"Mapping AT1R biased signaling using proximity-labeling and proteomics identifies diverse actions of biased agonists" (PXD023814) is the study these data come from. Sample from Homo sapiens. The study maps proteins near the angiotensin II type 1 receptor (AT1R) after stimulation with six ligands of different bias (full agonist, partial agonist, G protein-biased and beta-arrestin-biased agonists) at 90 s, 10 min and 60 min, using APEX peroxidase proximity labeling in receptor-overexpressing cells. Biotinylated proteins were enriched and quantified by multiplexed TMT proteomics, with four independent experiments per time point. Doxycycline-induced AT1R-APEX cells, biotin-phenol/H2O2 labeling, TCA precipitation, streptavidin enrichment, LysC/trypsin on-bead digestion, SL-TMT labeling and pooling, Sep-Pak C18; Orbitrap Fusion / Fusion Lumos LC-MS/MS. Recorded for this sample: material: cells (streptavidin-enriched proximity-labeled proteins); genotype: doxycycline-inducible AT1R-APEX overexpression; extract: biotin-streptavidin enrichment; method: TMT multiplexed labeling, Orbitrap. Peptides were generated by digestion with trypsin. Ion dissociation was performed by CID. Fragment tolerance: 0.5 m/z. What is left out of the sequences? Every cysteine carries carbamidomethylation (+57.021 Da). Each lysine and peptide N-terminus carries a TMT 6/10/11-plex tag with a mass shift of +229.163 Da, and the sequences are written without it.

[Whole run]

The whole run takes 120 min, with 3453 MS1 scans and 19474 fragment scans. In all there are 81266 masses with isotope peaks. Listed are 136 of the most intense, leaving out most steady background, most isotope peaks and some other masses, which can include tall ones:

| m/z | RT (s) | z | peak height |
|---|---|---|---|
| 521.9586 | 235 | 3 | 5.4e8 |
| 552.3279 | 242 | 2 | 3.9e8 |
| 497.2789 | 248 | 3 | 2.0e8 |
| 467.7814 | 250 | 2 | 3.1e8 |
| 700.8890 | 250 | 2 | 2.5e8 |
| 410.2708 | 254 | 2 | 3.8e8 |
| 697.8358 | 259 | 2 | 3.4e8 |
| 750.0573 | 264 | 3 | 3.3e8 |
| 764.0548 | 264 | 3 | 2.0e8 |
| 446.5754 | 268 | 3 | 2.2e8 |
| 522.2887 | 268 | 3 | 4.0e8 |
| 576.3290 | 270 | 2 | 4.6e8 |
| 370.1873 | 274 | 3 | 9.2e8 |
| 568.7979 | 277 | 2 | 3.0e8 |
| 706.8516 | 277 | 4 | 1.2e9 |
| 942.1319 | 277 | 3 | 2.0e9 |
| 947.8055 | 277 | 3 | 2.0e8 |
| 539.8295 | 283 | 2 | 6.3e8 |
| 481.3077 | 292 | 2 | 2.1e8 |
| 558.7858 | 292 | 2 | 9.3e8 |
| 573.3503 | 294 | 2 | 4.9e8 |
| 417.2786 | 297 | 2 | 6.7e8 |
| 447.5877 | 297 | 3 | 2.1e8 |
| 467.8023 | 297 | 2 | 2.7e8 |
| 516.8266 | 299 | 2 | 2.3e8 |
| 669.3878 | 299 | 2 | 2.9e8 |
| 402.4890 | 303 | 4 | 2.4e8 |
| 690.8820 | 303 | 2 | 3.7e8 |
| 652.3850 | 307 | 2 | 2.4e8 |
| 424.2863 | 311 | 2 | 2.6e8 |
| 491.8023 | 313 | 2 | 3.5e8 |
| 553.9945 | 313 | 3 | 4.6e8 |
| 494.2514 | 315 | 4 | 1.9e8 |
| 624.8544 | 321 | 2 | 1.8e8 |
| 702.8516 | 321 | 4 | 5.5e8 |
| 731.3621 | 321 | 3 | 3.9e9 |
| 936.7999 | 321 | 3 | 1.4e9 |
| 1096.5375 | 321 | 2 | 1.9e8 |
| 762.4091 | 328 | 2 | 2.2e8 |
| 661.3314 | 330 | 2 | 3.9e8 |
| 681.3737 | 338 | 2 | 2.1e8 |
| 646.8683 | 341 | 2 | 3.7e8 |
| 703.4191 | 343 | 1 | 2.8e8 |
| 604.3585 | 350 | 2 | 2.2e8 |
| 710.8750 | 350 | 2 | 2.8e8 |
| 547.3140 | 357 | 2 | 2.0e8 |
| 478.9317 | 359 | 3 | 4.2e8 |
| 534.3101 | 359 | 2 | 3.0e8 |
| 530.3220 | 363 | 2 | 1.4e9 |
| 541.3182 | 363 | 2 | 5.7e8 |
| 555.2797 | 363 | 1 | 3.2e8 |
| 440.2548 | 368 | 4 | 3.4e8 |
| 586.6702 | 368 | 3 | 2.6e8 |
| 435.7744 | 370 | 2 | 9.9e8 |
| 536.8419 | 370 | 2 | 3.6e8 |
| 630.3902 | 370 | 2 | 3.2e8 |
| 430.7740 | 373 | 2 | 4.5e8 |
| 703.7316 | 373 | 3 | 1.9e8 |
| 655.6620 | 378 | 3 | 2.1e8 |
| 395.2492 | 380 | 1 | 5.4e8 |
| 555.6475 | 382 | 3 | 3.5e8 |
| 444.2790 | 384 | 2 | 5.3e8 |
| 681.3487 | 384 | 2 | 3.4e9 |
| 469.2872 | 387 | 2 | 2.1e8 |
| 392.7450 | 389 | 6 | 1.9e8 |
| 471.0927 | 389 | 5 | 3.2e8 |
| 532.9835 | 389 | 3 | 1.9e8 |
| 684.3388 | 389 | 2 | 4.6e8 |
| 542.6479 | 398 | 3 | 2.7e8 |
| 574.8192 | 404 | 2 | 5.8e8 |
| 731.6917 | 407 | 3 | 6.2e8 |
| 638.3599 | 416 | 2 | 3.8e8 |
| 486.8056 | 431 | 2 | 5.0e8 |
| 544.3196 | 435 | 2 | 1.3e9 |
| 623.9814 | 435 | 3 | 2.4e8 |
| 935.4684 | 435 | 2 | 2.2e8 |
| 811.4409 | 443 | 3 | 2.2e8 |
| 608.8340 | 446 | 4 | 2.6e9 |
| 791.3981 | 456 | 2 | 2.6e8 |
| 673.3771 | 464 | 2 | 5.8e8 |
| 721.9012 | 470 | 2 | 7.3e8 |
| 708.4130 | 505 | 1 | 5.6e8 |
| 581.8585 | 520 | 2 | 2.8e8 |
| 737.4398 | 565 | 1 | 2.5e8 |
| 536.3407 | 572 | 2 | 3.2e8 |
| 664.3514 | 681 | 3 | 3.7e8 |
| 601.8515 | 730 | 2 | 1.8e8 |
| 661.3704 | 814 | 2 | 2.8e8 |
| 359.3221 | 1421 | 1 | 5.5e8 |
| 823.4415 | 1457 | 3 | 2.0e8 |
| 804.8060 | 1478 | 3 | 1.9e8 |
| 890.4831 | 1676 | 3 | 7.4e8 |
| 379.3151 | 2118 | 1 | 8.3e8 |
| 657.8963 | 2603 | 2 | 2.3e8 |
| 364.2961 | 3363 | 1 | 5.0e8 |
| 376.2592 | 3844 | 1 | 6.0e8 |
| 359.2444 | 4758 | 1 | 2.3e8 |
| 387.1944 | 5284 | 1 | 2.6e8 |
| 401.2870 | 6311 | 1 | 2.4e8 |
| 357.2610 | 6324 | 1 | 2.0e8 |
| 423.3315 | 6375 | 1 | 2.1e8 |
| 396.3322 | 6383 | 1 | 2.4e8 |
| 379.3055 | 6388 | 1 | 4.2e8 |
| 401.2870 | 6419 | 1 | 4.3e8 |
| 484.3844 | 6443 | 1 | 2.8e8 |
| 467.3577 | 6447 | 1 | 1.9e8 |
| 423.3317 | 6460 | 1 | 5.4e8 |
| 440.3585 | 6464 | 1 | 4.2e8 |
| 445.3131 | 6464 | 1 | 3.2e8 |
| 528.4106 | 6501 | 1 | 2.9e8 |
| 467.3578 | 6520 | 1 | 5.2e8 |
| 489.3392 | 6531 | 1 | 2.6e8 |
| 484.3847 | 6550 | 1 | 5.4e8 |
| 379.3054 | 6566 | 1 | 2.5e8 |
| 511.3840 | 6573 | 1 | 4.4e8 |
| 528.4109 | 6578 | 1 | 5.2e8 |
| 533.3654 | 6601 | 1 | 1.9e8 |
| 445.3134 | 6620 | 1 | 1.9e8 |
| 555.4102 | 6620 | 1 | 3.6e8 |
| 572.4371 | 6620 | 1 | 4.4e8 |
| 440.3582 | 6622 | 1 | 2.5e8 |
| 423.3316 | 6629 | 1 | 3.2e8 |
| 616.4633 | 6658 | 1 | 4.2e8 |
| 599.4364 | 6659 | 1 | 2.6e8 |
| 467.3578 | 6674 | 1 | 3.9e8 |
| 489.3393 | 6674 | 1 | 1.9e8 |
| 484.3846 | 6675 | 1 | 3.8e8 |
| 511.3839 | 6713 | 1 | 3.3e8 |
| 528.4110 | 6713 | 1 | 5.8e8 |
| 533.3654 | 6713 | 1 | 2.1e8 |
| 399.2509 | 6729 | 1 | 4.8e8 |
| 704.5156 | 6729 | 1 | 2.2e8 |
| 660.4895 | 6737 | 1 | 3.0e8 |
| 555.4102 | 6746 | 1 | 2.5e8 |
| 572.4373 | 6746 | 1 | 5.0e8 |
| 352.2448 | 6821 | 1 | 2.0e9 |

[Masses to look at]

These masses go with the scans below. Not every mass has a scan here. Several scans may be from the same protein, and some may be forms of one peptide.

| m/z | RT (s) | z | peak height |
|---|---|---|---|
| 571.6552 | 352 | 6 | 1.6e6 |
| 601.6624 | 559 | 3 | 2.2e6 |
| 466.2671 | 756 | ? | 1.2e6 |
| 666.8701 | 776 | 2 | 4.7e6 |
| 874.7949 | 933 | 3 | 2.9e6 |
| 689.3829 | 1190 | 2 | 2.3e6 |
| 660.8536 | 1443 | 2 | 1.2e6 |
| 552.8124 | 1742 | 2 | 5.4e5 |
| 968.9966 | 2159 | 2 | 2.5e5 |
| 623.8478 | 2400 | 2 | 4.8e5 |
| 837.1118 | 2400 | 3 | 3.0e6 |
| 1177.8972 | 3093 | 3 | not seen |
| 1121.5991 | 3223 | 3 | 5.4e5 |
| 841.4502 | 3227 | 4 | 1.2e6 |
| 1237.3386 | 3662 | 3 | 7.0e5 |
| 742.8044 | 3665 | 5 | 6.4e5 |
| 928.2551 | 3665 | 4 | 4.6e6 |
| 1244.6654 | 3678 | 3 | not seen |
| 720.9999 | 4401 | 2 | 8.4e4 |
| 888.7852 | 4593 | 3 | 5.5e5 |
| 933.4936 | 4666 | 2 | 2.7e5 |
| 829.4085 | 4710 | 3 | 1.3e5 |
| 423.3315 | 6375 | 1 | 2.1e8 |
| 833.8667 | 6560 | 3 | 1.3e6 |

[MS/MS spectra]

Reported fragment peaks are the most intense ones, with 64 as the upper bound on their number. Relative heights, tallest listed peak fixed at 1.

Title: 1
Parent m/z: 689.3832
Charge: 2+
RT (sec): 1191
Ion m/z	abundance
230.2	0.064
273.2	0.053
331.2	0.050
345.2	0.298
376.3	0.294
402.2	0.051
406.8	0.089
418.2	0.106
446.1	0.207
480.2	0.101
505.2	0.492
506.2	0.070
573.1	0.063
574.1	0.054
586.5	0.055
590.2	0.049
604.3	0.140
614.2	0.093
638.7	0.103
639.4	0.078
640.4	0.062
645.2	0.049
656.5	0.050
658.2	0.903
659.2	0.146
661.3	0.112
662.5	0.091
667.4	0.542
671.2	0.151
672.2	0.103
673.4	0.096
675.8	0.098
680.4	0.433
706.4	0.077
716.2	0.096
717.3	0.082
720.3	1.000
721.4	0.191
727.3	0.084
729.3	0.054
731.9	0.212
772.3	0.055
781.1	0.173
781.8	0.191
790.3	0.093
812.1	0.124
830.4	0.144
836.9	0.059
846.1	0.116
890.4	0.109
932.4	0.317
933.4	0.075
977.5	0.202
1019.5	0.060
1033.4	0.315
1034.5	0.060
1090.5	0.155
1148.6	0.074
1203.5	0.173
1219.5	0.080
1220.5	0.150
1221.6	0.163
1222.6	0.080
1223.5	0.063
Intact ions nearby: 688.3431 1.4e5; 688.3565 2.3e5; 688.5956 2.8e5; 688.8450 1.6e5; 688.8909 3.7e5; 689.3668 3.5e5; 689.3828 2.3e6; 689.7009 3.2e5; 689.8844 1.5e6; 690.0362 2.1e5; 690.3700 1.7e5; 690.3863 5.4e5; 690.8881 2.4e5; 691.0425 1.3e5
Explained peaks:
m/z 720.3: y6
m/z 658.2: b4
m/z 680.4: precursor-H2O 2+
m/z 932.4: y8
m/z 1033.4: y9
m/z 345.2: b1
m/z 446.1: b2
m/z 977.5: b7
m/z 721.4: y6 isotope
m/z 1203.5: b9
m/z 1090.5: b8
m/z 659.2: b4 isotope
m/z 830.4: b6
m/z 418.2: a2 or y7 2+
m/z 933.4: y8 isotope
m/z 1034.5: y9 isotope
m/z 729.3: b5
Putative peptide: DTPDATFLLR
Conf.: 0.99

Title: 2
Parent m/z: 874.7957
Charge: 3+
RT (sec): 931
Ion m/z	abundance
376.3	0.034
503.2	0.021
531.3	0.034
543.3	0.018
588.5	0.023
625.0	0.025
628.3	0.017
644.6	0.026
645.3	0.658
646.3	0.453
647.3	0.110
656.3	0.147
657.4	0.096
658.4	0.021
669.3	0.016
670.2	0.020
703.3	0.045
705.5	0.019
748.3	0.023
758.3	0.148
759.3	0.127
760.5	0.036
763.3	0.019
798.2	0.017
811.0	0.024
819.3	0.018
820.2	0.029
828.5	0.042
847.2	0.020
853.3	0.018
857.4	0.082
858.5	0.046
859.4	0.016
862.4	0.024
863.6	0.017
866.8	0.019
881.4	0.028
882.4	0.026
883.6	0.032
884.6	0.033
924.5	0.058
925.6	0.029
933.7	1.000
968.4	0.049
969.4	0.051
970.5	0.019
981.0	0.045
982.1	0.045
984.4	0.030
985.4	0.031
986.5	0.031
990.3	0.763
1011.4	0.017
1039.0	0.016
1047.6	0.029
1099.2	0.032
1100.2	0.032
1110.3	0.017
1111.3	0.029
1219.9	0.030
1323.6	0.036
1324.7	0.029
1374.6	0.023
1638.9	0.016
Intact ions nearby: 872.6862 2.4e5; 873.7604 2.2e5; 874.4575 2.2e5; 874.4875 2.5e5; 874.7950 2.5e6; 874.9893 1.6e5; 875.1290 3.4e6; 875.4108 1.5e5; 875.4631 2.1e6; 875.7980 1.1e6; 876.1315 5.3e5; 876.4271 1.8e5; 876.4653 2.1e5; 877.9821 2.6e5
Explained peaks:
m/z 645.3: y6
m/z 758.3: y7
m/z 656.3: b4
m/z 857.4: y8
m/z 858.5: y8 isotope
m/z 883.6: b14 2+
m/z 985.4: y9
m/z 984.4: y18 2+
m/z 1047.6: b8-H2O
m/z 881.4: b6
m/z 862.4: y16-H2O 2+
Putative peptide: AQNLPQSPENTDLQVIPGSQTR
Conf.: 0.90

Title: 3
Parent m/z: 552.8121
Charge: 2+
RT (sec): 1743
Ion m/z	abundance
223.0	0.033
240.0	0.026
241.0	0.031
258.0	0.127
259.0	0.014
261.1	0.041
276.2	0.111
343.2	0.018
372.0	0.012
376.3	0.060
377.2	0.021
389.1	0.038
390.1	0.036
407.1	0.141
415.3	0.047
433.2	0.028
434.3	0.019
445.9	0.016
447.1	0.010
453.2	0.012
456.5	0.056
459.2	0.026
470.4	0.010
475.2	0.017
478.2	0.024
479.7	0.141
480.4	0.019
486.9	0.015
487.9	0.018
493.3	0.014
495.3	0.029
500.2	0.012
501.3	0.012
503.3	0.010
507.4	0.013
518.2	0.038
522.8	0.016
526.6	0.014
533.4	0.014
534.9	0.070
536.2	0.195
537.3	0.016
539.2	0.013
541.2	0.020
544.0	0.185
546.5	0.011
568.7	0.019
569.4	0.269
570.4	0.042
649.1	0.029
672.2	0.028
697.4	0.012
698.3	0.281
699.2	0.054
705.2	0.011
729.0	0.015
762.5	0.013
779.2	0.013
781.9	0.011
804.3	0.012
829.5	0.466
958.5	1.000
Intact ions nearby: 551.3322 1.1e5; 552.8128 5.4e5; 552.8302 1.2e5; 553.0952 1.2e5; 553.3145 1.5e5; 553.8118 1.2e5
Explained peaks:
m/z 958.5: b6
m/z 829.5: b5
m/z 698.3: b4
m/z 569.4: b3
m/z 536.2: y4
m/z 544.0: precursor-H2O 2+
m/z 407.1: y3
m/z 258.0: y2-H2O
m/z 276.2: y2
m/z 699.2: b4 isotope
m/z 570.4: b3 isotope
m/z 518.2: y4-H2O
m/z 389.1: y3-H2O
m/z 649.1: y5
m/z 537.3: y4 isotope
Putative peptide: LLIEMEQ
Conf.: 0.99

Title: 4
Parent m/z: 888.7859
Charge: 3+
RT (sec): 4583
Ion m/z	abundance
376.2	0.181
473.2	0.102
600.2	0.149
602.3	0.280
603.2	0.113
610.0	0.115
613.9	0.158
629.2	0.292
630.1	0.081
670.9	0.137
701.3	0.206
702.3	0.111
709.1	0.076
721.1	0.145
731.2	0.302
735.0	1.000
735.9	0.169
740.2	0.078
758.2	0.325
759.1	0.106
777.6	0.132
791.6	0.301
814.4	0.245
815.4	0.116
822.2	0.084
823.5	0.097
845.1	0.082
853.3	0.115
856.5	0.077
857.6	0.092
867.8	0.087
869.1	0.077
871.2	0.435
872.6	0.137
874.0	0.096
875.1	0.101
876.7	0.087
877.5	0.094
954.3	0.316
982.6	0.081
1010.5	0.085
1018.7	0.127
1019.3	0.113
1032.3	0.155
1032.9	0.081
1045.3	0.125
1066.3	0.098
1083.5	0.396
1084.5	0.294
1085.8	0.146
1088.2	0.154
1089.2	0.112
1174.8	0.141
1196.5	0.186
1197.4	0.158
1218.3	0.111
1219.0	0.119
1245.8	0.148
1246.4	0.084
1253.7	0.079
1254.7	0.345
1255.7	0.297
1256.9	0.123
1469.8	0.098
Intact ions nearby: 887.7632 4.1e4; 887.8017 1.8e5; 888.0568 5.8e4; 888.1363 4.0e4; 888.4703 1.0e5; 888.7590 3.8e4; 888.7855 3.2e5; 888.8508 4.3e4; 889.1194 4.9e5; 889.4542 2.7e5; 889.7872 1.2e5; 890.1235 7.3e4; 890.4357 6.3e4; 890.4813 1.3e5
Explained peaks:
m/z 735.0: b11 2+
m/z 1083.5: y9
m/z 758.2: y6
m/z 954.3: b15 2+
m/z 731.2: y12 2+
m/z 791.6: b12 2+
m/z 1084.5: y9 isotope
m/z 629.2: y5
m/z 602.3: b4
m/z 814.4: b6
m/z 701.3: b5
m/z 1196.5: y10
m/z 1197.4: y10 isotope
m/z 1245.8: b20 2+
m/z 1174.8: y20 2+
m/z 1018.7: b16 2+
m/z 815.4: b6 isotope
m/z 603.2: b4 isotope
m/z 702.3: b5 isotope
m/z 759.1: y6 isotope
m/z 473.2: b3
m/z 630.1: y5 isotope
m/z 982.6: y16 2+
m/z 740.2: y6-H2O
Putative peptide: SGVEVLFNELEIPVEEYSFGR with a sodium ion in place of a proton (+21.982 Da) (unlocalised)
Conf.: 0.90

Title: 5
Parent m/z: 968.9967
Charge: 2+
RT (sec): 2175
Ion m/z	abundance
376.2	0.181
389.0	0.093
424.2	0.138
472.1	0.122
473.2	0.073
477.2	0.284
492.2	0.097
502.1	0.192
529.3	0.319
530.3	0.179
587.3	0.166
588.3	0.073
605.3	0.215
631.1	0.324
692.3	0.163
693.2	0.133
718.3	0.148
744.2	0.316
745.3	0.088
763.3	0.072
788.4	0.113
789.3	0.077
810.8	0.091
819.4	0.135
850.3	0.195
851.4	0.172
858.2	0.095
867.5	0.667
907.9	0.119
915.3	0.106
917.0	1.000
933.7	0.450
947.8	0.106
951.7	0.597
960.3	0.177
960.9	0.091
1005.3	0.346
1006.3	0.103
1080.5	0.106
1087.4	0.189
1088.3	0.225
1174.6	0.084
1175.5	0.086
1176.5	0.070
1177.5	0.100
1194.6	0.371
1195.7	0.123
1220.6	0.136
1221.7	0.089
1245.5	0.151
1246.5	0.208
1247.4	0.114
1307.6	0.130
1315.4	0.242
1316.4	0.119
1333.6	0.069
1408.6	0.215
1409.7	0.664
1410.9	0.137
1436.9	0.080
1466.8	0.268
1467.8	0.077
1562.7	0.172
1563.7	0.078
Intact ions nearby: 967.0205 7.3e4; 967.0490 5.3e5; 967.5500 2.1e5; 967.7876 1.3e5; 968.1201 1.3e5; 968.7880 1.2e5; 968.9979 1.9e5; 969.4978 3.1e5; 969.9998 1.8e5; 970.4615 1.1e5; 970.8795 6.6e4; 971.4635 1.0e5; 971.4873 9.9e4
Explained peaks:
m/z 529.3: y6
m/z 1408.6: b12
m/z 850.3: y9
m/z 1087.4: b9
m/z 1562.7: b14
m/z 692.3: y7
m/z 1245.5: b11
m/z 1220.6: y13
m/z 472.1: y5
m/z 788.4: b6
m/z 492.2: b2
m/z 1221.7: y13 isotope
m/z 1174.6: b10
m/z 1563.7: b14 isotope
m/z 763.3: y8
Putative peptide: DFPGAAGEISAYGPGLVS
Conf.: 0.90

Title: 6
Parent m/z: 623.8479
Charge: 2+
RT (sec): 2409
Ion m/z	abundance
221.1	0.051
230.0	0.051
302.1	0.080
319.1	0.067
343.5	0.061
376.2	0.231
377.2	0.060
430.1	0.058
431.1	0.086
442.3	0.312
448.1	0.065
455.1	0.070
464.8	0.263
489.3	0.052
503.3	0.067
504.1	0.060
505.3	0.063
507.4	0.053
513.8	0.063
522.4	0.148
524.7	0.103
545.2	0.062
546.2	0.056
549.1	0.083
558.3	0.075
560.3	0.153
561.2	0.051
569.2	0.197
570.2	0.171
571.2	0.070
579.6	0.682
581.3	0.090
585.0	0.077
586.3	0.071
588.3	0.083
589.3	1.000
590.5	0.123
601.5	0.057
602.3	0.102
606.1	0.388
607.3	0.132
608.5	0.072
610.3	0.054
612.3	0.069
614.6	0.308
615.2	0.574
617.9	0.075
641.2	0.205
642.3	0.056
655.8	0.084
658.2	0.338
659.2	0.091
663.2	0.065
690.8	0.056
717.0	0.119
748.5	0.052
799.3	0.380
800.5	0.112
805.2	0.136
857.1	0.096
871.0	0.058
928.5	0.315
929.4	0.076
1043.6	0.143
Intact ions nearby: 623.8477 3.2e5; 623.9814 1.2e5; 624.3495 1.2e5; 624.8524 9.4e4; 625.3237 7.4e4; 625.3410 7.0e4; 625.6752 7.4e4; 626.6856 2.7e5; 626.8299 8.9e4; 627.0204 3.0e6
Explained peaks:
m/z 589.3: b3
m/z 799.3: b5
m/z 658.2: y6
m/z 928.5: b6
m/z 442.3: b2
m/z 614.6: precursor-H2O 2+
m/z 641.2: y6-NH3
m/z 1043.6: b7
m/z 805.2: y7
m/z 659.2: y6 isotope
m/z 431.1: y4-NH3
m/z 302.1: y3-NH3
m/z 929.4: b6 isotope
m/z 319.1: y3
m/z 448.1: y4
m/z 430.1: y4-H2O
m/z 642.3: y6-NH3 isotope
Putative peptide: LVFPLEDNA
Conf.: 0.99

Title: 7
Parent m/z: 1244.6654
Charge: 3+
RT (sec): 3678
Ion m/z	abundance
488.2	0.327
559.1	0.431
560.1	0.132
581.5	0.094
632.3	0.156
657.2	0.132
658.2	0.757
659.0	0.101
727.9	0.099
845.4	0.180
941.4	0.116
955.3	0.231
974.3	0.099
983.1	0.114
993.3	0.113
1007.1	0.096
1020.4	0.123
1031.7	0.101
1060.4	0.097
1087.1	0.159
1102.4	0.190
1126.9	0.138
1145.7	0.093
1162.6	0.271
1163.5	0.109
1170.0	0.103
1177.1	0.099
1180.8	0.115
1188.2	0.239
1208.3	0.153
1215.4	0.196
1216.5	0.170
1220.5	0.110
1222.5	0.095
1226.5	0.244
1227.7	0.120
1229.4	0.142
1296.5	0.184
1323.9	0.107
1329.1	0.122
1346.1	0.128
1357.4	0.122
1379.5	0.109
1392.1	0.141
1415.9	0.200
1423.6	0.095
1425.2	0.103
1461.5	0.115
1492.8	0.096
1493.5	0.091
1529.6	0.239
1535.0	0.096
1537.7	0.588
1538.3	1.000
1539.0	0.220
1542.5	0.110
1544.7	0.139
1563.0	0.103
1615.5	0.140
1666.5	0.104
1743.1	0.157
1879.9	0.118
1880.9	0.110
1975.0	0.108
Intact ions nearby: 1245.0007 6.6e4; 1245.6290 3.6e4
Explained peaks:
m/z 1538.3: y28 2+
m/z 658.2: b4
m/z 559.1: b3
m/z 488.2: b2
m/z 1188.2: y21-H2O 2+
m/z 955.3: b7
m/z 1415.9: y11 or y26-H2O 2+
m/z 1215.4: y9
m/z 1102.4: y8
m/z 845.4: y6
m/z 1216.5: y9 isotope
m/z 632.3: y4
m/z 560.1: b3 isotope
m/z 1346.1: y24 2+
m/z 1879.9: y15
m/z 1220.5: b10-H2O
m/z 1880.9: y15 isotope
m/z 1425.2: y26 2+
m/z 659.0: b4 isotope
m/z 974.3: y7
Putative peptide: EEAVPEASPVTQAGASVITVETVIQENVGAQK with a sodium ion in place of a proton (+21.982 Da) (unlocalised)
Conf.: 0.40

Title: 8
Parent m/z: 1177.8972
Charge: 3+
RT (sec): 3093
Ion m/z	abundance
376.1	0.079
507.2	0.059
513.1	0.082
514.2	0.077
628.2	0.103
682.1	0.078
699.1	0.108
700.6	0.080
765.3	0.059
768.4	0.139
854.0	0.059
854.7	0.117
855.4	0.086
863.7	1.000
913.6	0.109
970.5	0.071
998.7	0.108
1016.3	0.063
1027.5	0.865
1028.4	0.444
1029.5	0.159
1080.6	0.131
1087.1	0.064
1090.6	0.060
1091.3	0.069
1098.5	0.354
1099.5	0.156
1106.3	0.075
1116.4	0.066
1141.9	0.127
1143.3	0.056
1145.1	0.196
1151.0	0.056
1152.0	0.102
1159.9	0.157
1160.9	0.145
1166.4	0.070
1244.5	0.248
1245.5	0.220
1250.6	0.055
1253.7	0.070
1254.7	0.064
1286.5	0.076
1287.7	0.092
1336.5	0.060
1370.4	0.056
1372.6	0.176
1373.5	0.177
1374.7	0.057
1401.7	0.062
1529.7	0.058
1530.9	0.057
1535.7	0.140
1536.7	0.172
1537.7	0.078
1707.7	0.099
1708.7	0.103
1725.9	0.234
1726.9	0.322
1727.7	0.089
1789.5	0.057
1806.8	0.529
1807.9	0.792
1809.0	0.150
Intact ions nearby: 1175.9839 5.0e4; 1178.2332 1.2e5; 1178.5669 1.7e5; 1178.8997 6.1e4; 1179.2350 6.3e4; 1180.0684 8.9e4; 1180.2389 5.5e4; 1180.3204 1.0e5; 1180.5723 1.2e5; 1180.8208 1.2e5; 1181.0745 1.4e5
Explained peaks:
m/z 863.7: y13 2+
m/z 1027.5: y6
m/z 1807.9: y14-NH3
m/z 1806.8: b15
m/z 1028.4: y6 isotope
m/z 1098.5: y7
m/z 1244.5: b10
m/z 1725.9: y13
m/z 1245.5: b10 isotope
m/z 1373.5: b11 isotope
m/z 1372.6: b11
m/z 1099.5: y7 isotope
m/z 1809.0: y14-NH3 isotope
m/z 1535.7: b12
m/z 768.4: b12 2+
m/z 1080.6: y17 2+
m/z 854.7: b14 2+
m/z 628.2: b4
m/z 1152.0: b20 2+
m/z 1707.7: b14
m/z 376.1: y1
m/z 1286.5: y9
m/z 970.5: y15 2+
m/z 1016.3: b8
m/z 507.2: y2
m/z 1529.7: y11
Putative peptide: SPVDESGDEVQYGDVPVENGMAPFFEMK
Conf.: 0.99

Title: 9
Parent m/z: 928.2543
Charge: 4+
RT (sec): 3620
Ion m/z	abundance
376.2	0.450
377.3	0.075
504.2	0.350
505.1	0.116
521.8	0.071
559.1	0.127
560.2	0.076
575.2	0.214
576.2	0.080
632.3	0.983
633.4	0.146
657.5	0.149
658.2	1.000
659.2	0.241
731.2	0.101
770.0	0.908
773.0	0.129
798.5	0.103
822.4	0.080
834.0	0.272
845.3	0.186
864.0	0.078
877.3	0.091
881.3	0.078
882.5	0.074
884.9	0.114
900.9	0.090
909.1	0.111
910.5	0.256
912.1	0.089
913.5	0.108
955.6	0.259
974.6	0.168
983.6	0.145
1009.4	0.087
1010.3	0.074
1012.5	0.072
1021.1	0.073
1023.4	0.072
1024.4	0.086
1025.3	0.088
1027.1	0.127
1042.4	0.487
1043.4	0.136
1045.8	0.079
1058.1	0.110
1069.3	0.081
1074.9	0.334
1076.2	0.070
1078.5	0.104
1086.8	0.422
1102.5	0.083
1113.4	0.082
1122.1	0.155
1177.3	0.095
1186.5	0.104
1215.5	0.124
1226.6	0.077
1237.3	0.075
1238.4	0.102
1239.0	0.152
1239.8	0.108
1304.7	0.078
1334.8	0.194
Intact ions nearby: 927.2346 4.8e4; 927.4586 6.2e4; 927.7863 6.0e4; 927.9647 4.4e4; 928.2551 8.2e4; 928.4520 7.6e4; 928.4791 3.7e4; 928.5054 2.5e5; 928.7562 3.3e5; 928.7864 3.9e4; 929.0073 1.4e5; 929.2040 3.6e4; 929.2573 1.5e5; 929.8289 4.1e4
Explained peaks:
m/z 658.2: b4
m/z 632.3: y4
m/z 770.0: b13 2+
m/z 1042.4: b8
m/z 376.2: y1
m/z 1086.8: y19 2+
m/z 504.2: y2
m/z 1074.9: b20-H2O 2+
m/z 955.6: b7
m/z 659.2: b4 isotope
m/z 575.2: y3
m/z 1334.8: y24 2+
m/z 845.3: y6
m/z 974.6: y7 or b18-H2O 2+
m/z 1122.1: y20 2+
m/z 1239.0: b23-H2O 2+
m/z 633.4: y4 isotope
m/z 983.6: b18 2+
m/z 1043.4: b8 isotope
m/z 773.0: y12 2+
m/z 559.1: b3
m/z 1215.5: y9
m/z 505.1: y2 isotope
m/z 1058.1: y18 2+
m/z 1186.5: y21 2+
m/z 1238.4: b10
m/z 731.2: y5
m/z 877.3: b16 2+
m/z 1024.4: b8-H2O
m/z 1102.5: y8
m/z 822.4: y13 2+
m/z 576.2: y3 isotope
m/z 1304.7: b24 2+
m/z 377.3: y1 isotope
m/z 521.8: b8 2+
Putative peptide: EEAVPEASPVTQAGASVITVETVIQENVGAQK
Conf.: 0.99

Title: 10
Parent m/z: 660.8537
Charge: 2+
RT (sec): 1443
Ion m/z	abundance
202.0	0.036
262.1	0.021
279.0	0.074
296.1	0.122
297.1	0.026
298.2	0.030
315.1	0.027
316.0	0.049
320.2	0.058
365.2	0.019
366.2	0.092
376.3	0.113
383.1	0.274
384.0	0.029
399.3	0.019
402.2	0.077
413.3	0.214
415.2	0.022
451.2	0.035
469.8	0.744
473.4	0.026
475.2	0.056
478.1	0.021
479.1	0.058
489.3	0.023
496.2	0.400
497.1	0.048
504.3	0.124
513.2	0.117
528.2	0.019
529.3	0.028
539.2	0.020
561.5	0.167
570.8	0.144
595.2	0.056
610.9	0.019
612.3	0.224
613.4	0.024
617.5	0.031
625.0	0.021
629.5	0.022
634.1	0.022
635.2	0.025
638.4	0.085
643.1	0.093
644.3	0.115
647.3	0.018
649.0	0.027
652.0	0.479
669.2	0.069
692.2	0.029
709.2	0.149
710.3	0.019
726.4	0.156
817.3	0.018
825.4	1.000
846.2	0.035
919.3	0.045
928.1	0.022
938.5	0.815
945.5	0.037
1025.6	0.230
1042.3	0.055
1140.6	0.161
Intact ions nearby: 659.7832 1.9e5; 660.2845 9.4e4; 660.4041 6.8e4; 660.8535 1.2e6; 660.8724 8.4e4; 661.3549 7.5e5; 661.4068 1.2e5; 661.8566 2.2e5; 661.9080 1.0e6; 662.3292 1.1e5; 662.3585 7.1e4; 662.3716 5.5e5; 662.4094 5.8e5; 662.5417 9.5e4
Explained peaks:
m/z 825.4: b7
m/z 938.5: b8
m/z 652.0: precursor-H2O 2+
m/z 496.2: y4
m/z 383.1: y3
m/z 1025.6: b9
m/z 612.3: b4
m/z 726.4: b6
m/z 709.2: y7
m/z 296.1: y2
m/z 366.2: y3-NH3
m/z 402.2: b2
m/z 279.0: y2-NH3
m/z 669.2: b5
m/z 479.1: y4-NH3
m/z 497.1: y4 isotope
m/z 384.0: y3 isotope
m/z 635.2: y6-NH3
m/z 613.4: b4 isotope
m/z 710.3: y7 isotope
Putative peptide: GDPLGGVISNY
Conf.: 0.99

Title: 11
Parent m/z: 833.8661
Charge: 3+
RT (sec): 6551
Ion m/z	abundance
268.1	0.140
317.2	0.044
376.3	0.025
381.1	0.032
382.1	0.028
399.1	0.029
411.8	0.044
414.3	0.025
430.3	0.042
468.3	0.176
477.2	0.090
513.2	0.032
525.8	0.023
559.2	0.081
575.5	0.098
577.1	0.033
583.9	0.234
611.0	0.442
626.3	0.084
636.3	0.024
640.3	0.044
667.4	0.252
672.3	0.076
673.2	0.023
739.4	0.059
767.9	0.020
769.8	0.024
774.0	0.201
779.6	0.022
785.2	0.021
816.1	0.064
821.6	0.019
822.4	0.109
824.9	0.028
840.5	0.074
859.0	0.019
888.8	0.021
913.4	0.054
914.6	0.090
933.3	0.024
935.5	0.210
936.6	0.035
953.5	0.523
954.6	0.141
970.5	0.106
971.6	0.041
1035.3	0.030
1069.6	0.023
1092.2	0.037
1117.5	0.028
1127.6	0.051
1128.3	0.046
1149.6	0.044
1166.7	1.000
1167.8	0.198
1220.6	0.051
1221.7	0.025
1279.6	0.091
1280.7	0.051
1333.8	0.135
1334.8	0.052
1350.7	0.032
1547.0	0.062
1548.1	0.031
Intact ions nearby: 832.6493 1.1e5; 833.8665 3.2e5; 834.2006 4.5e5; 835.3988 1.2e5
Explained peaks:
m/z 1166.7: y11
m/z 953.5: b7
m/z 611.0: b10 2+
m/z 667.4: b11 2+
m/z 583.9: y11 2+
m/z 935.5: b7-H2O
m/z 774.0: y15 2+
m/z 1167.8: y11 isotope
m/z 954.6: b7 isotope
m/z 1333.8: b11
m/z 822.4: b6-H2O or y16-NH3 2+
m/z 970.5: y9
m/z 575.5: b9 2+ or y11-NH3 2+
m/z 1279.6: y12
m/z 914.6: b16 2+
m/z 626.3: b4
m/z 559.2: y5
m/z 672.3: y6
m/z 840.5: b6
m/z 1547.0: y15
m/z 739.4: b5
m/z 913.4: y8
m/z 1334.8: b11 isotope
m/z 1220.6: b10
m/z 1127.6: b20 2+
m/z 1280.7: y12 isotope
m/z 317.2: y3
m/z 640.3: y12 2+
m/z 430.3: y4
m/z 971.6: y9 isotope
m/z 1092.2: b19 2+
m/z 936.6: b7-H2O isotope
m/z 513.2: b3
m/z 1350.7: y13
m/z 1548.1: y15 isotope
m/z 1221.7: b10 isotope
m/z 414.3: b2
m/z 1069.6: y10
m/z 673.2: y6 isotope
Putative peptide: LAVLLTLPVALPVGQLLELAAR
Conf.: 0.99

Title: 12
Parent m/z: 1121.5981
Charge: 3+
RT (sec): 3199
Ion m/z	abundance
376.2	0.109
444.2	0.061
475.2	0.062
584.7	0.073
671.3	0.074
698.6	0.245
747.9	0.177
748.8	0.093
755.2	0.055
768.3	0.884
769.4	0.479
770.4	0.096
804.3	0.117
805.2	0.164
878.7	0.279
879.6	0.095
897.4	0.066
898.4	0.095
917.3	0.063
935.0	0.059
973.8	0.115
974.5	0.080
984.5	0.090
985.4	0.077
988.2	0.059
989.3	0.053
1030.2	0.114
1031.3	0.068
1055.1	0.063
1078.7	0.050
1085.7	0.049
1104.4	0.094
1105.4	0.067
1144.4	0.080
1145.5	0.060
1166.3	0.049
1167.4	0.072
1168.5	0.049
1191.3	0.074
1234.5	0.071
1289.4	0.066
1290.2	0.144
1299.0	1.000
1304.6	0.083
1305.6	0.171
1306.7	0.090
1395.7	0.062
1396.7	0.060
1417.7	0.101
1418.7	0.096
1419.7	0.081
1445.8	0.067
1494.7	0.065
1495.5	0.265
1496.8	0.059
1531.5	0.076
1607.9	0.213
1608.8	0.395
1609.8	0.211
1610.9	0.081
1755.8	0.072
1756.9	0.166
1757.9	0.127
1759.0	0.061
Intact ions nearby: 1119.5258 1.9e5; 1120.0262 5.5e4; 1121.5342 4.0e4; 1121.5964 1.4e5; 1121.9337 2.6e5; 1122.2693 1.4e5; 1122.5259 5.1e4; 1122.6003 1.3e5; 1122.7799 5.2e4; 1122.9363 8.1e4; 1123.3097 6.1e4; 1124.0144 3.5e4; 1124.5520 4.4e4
Explained peaks:
m/z 768.3: y5
m/z 769.4: y5 isotope
m/z 878.7: y13 2+
m/z 698.6: b11 2+
m/z 1607.9: b13
m/z 747.9: b12 2+
m/z 804.3: b13 2+
m/z 973.8: b16 2+
m/z 1030.2: b17 2+
m/z 376.2: y1
m/z 1417.7: y10
m/z 1418.7: y10 isotope
m/z 984.5: y7 or y15 2+
m/z 1304.6: y9
m/z 1144.4: y8
m/z 671.3: y4
m/z 1167.4: b9
m/z 1755.8: y13
m/z 897.4: y6
m/z 1494.7: b12
m/z 917.3: b15 2+
m/z 1395.7: b11
m/z 475.2: y2
m/z 444.2: b2
m/z 1145.5: y8 isotope
m/z 1396.7: b11 isotope
m/z 935.0: y14 2+
m/z 1168.5: b9 isotope
Putative peptide: VN(+0.98)GEVSHVDIDVLPQIICCSEPPVVK
Conf.: 0.95

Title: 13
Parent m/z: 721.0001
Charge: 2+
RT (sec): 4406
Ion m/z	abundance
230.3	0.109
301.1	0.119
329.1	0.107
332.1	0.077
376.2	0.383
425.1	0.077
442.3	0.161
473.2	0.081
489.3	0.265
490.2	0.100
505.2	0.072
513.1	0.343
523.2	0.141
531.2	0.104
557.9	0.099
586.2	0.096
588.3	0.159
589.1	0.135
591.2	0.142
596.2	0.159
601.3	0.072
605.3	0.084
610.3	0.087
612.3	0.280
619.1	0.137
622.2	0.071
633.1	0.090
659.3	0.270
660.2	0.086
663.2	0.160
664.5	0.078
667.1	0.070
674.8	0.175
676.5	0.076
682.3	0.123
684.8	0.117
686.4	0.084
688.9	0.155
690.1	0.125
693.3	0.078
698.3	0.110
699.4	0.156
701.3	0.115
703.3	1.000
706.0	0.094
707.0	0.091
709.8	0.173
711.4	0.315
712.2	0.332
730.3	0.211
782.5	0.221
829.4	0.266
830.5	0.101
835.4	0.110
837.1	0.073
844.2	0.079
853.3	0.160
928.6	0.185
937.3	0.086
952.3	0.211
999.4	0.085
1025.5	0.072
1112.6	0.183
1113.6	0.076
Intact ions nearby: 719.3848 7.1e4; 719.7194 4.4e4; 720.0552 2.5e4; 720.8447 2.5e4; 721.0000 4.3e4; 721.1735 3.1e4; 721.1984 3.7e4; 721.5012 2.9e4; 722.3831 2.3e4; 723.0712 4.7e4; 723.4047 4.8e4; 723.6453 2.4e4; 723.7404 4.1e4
Explained peaks:
m/z 376.2: y1
m/z 513.1: b3
m/z 712.2: precursor-H2O 2+
m/z 711.4: b5
m/z 612.3: b4
m/z 659.3: y4
m/z 829.4: y6
m/z 489.3: y2
m/z 782.5: b6
m/z 730.3: y5
m/z 928.6: y7
m/z 1112.6: y9
m/z 442.3: b2
m/z 853.3: b7
m/z 588.3: y3
m/z 301.1: a1
m/z 835.4: b7-H2O
m/z 329.1: b1
m/z 830.5: y6 isotope
m/z 490.2: y2 isotope
m/z 660.2: y4 isotope
m/z 999.4: y8
m/z 693.3: b5-H2O
m/z 425.1: b2-NH3
m/z 1113.6: y9 isotope
Putative peptide: VLAVVAAVLK
Conf.: 0.99

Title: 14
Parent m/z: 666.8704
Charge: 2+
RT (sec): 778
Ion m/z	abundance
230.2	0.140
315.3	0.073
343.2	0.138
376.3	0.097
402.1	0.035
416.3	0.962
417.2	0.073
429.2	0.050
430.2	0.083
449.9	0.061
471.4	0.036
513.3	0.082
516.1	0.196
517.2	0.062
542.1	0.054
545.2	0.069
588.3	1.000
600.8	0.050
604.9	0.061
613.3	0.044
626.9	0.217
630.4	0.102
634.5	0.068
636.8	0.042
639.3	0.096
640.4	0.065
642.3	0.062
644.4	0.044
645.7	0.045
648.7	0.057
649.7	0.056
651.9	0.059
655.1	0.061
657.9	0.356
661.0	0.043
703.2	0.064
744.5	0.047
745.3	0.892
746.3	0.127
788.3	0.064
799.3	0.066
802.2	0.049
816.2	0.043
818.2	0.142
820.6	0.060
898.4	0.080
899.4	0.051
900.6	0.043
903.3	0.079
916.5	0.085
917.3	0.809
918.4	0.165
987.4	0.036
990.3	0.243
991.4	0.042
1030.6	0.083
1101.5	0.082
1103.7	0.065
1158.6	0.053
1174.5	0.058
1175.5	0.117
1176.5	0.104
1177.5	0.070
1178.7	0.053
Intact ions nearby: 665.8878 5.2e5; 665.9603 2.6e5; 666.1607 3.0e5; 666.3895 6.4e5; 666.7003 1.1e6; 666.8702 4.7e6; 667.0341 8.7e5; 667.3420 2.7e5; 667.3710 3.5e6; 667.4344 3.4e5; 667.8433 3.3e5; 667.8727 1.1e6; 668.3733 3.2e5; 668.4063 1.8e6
Explained peaks:
m/z 588.3: y6
m/z 416.3: y4
m/z 745.3: b5
m/z 917.3: b7
m/z 657.9: precursor-H2O 2+
m/z 990.3: y10
m/z 918.4: b7 isotope
m/z 343.2: b1
m/z 746.3: b5 isotope
m/z 630.4: b4
m/z 430.2: b2
m/z 1030.6: b8
m/z 513.3: y5-H2O
m/z 1101.5: b9
m/z 903.3: y9
m/z 315.3: a1
m/z 417.2: y4 isotope
m/z 799.3: y8-NH3
m/z 703.2: y7
m/z 1158.6: b10
m/z 802.2: b6
m/z 991.4: y10 isotope
Putative peptide: LSSLDGDLAGR
Conf.: 0.99

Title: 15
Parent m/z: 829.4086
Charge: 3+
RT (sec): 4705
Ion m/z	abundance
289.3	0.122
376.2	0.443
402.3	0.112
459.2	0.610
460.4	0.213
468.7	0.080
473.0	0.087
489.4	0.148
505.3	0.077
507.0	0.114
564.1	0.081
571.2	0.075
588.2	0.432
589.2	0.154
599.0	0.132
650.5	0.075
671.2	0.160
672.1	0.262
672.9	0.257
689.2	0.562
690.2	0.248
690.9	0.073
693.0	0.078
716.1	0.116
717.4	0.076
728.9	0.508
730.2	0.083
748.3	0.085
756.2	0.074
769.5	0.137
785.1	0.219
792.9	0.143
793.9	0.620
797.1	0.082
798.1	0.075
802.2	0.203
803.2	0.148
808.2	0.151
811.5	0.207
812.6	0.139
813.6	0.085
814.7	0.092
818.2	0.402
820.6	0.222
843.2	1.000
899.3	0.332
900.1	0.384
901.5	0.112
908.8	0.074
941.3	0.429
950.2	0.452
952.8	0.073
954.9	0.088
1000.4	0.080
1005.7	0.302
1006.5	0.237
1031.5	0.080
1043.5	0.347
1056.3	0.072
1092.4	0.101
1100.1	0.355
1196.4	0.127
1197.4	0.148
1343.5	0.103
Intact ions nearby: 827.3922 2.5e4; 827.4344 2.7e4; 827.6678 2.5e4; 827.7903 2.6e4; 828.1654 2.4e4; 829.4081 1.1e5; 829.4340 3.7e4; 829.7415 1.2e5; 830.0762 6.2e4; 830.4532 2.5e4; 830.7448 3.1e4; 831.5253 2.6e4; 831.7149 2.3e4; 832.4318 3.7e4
Explained peaks:
m/z 843.2: b12 2+
m/z 459.2: y4
m/z 689.2: y6
m/z 728.9: b10 2+
m/z 950.2: b14 2+
m/z 588.2: y5
m/z 1043.5: b16 2+
m/z 899.3: b13 2+
m/z 1005.7: b15-H2O 2+
m/z 672.1: b9 2+ or y6-NH3
m/z 690.2: y6 isotope
m/z 460.4: y4 isotope
m/z 802.2: y7
m/z 671.2: y6-H2O
m/z 589.2: y5 isotope
m/z 1196.4: b8
m/z 289.3: y2
m/z 402.3: y3
m/z 901.5: y8
m/z 1343.5: b9
m/z 468.7: b6 2+
m/z 571.2: y5-NH3
m/z 756.2: b5-NH3
Putative peptide: QGDENYMEFLEVLTEGLNR
Conf.: 0.99

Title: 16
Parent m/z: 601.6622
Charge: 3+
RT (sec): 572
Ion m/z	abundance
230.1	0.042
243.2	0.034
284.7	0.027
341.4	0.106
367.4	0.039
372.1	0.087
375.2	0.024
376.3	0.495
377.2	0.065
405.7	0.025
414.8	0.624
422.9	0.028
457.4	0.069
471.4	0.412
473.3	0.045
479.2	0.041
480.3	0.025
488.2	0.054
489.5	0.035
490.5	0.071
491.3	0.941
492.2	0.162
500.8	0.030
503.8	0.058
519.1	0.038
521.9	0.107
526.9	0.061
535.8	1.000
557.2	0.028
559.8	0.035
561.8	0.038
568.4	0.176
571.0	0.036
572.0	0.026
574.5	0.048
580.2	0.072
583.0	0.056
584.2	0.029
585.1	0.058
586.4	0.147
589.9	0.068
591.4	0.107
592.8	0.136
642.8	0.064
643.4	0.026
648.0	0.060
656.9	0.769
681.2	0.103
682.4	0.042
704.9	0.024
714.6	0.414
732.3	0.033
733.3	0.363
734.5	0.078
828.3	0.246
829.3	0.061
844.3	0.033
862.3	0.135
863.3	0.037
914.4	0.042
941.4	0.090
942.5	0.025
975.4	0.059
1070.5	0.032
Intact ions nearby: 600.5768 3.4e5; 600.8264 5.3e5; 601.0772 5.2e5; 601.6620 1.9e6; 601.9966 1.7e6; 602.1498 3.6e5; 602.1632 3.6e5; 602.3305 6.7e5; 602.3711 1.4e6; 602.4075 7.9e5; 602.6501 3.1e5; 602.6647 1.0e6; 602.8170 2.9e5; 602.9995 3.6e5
Explained peaks:
m/z 535.8: b7 2+
m/z 491.3: y2
m/z 656.9: b9 2+
m/z 414.8: b5 2+
m/z 376.3: y1
m/z 714.6: b10 2+
m/z 471.4: b6 2+
m/z 733.3: y4
m/z 828.3: b5
m/z 568.4: b3
m/z 492.2: y2 isotope
m/z 586.4: y3-H2O
m/z 862.3: y5
m/z 591.4: b8-H2O 2+
m/z 341.4: b4 2+
m/z 681.2: b4
m/z 941.4: b6
m/z 734.5: y4 isotope
m/z 377.2: y1 isotope
m/z 829.3: b5 isotope
m/z 975.4: y6
m/z 488.2: y6 2+
m/z 682.4: b4 isotope
m/z 561.8: y7 2+
m/z 863.3: y5 isotope
m/z 1070.5: b7
m/z 942.5: b6 isotope
Putative peptide: HSNLM(+15.99)LEELDK
Conf.: 0.99

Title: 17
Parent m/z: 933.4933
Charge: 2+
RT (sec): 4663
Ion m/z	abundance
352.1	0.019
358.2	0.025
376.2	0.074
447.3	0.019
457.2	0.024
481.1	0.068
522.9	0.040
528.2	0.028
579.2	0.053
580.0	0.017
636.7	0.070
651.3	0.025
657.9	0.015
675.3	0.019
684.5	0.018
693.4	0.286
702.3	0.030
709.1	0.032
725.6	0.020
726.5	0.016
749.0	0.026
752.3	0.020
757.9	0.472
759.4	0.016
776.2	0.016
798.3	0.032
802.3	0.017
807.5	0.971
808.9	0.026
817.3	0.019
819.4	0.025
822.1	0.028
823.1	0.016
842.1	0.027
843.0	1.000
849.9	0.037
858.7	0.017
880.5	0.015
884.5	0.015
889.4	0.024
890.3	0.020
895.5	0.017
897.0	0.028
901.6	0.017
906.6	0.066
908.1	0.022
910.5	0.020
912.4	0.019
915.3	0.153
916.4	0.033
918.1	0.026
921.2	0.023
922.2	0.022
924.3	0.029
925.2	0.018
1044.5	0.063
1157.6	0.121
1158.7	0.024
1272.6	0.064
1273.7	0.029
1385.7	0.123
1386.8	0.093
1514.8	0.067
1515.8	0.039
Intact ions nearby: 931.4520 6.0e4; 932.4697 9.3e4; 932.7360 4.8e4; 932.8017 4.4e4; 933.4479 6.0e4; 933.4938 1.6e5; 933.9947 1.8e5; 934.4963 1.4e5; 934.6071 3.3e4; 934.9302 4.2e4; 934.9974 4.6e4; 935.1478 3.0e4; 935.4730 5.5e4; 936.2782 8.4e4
Explained peaks:
m/z 1385.7: b10
m/z 1157.6: b8
m/z 1386.8: b10 isotope
m/z 481.1: y4
m/z 1514.8: b11
m/z 1272.6: b9
m/z 1044.5: b7
m/z 1515.8: b11 isotope
m/z 702.3: b4
m/z 1273.7: b9 isotope
m/z 1158.7: b8 isotope
Putative peptide: VEMLDNLLDIEVAY
Conf.: 0.90

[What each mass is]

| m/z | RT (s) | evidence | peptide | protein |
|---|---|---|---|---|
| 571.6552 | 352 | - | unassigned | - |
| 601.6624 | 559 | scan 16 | HSNLM(+15.99)LEELDK | EPB41L2 |
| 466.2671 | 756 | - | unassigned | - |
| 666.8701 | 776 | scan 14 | LSSLDGDLAGR | CKB |
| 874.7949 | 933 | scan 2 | AQNLPQSPENTDLQVIPGSQTR | CNNM3 |
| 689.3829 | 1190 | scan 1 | DTPDATFLLR | CNNM3 |
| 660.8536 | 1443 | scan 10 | GDPLGGVISNY | MYO1B |
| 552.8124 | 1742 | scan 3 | LLIEMEQ | CKB (or a close relative) |
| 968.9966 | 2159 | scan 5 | DFPGAAGEISAYGPGLVS | EPB41L2 |
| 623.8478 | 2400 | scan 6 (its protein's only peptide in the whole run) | LVFPLEDNA | SLC9A7 (rests on one peptide) |
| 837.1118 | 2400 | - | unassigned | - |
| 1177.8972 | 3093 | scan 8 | SPVDESGDEVQYGDVPVENGMAPFFEMK | PALLD |
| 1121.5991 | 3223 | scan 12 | VN(+0.98)GEVSHVDIDVLPQIICCSEPPVVK | EPB41L2 |
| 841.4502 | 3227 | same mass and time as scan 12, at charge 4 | VN(+0.98)GEVSHVDIDVLPQIICCSEPPVVK | EPB41L2 |
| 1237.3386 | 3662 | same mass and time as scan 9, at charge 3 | EEAVPEASPVTQAGASVITVETVIQENVGAQK | EPB41L2 |
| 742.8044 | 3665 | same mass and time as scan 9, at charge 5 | EEAVPEASPVTQAGASVITVETVIQENVGAQK | EPB41L2 |
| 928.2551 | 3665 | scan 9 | EEAVPEASPVTQAGASVITVETVIQENVGAQK | EPB41L2 |
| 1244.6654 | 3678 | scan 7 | EEAVPEASPVTQAGASVITVETVIQENVGAQK and a sodium ion in place of a proton (+21.982 Da), position not fixed by the fragments (only a guess) | EPB41L2, if the peptide is right |
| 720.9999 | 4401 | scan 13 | VLAVVAAVLK | MYO1B |
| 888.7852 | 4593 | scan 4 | SGVEVLFNELEIPVEEYSFGR, carrying a sodium ion in place of a proton (+21.982 Da) at an undetermined site | MYO1B |
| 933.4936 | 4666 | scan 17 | VEMLDNLLDIEVAY | PARP1 |
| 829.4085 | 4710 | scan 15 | QGDENYMEFLEVLTEGLNR | SLC12A7 |
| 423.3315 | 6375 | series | probably a PEG-type polymer or detergent, one of a series with steps of C2H4O | - |
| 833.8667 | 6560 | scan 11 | LAVLLTLPVALPVGQLLELAAR | CNNM3 |

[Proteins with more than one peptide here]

- Scans 1, 2 and 11: 3 peptides of Metal transporter CNNM3 (CNNM3, Q8NE01). These scans cover residues 56-65, 261-282 and 655-676 of its 707 residues.
- Scans 3 and 14: 2 peptides of Creatine kinase B-type (CKB, P12277). These scans cover residues 162-172 and 359-365 of its 381 residues. 1 of the peptides could also come from a close relative.
- Scans 4, 10 and 13: 3 peptides of Unconventional myosin-Ib (MYO1B, O43795). These scans cover residues 178-188, 271-280 and 662-682 of its 1136 residues.
- Scans 5, 9, 12 and 16: 4 peptides of Band 4.1-like protein 2 (EPB41L2, O43491). These scans cover residues 566-583, 626-636, 791-822 and 849-874 of its 1005 residues. Scan 7 may belong here too.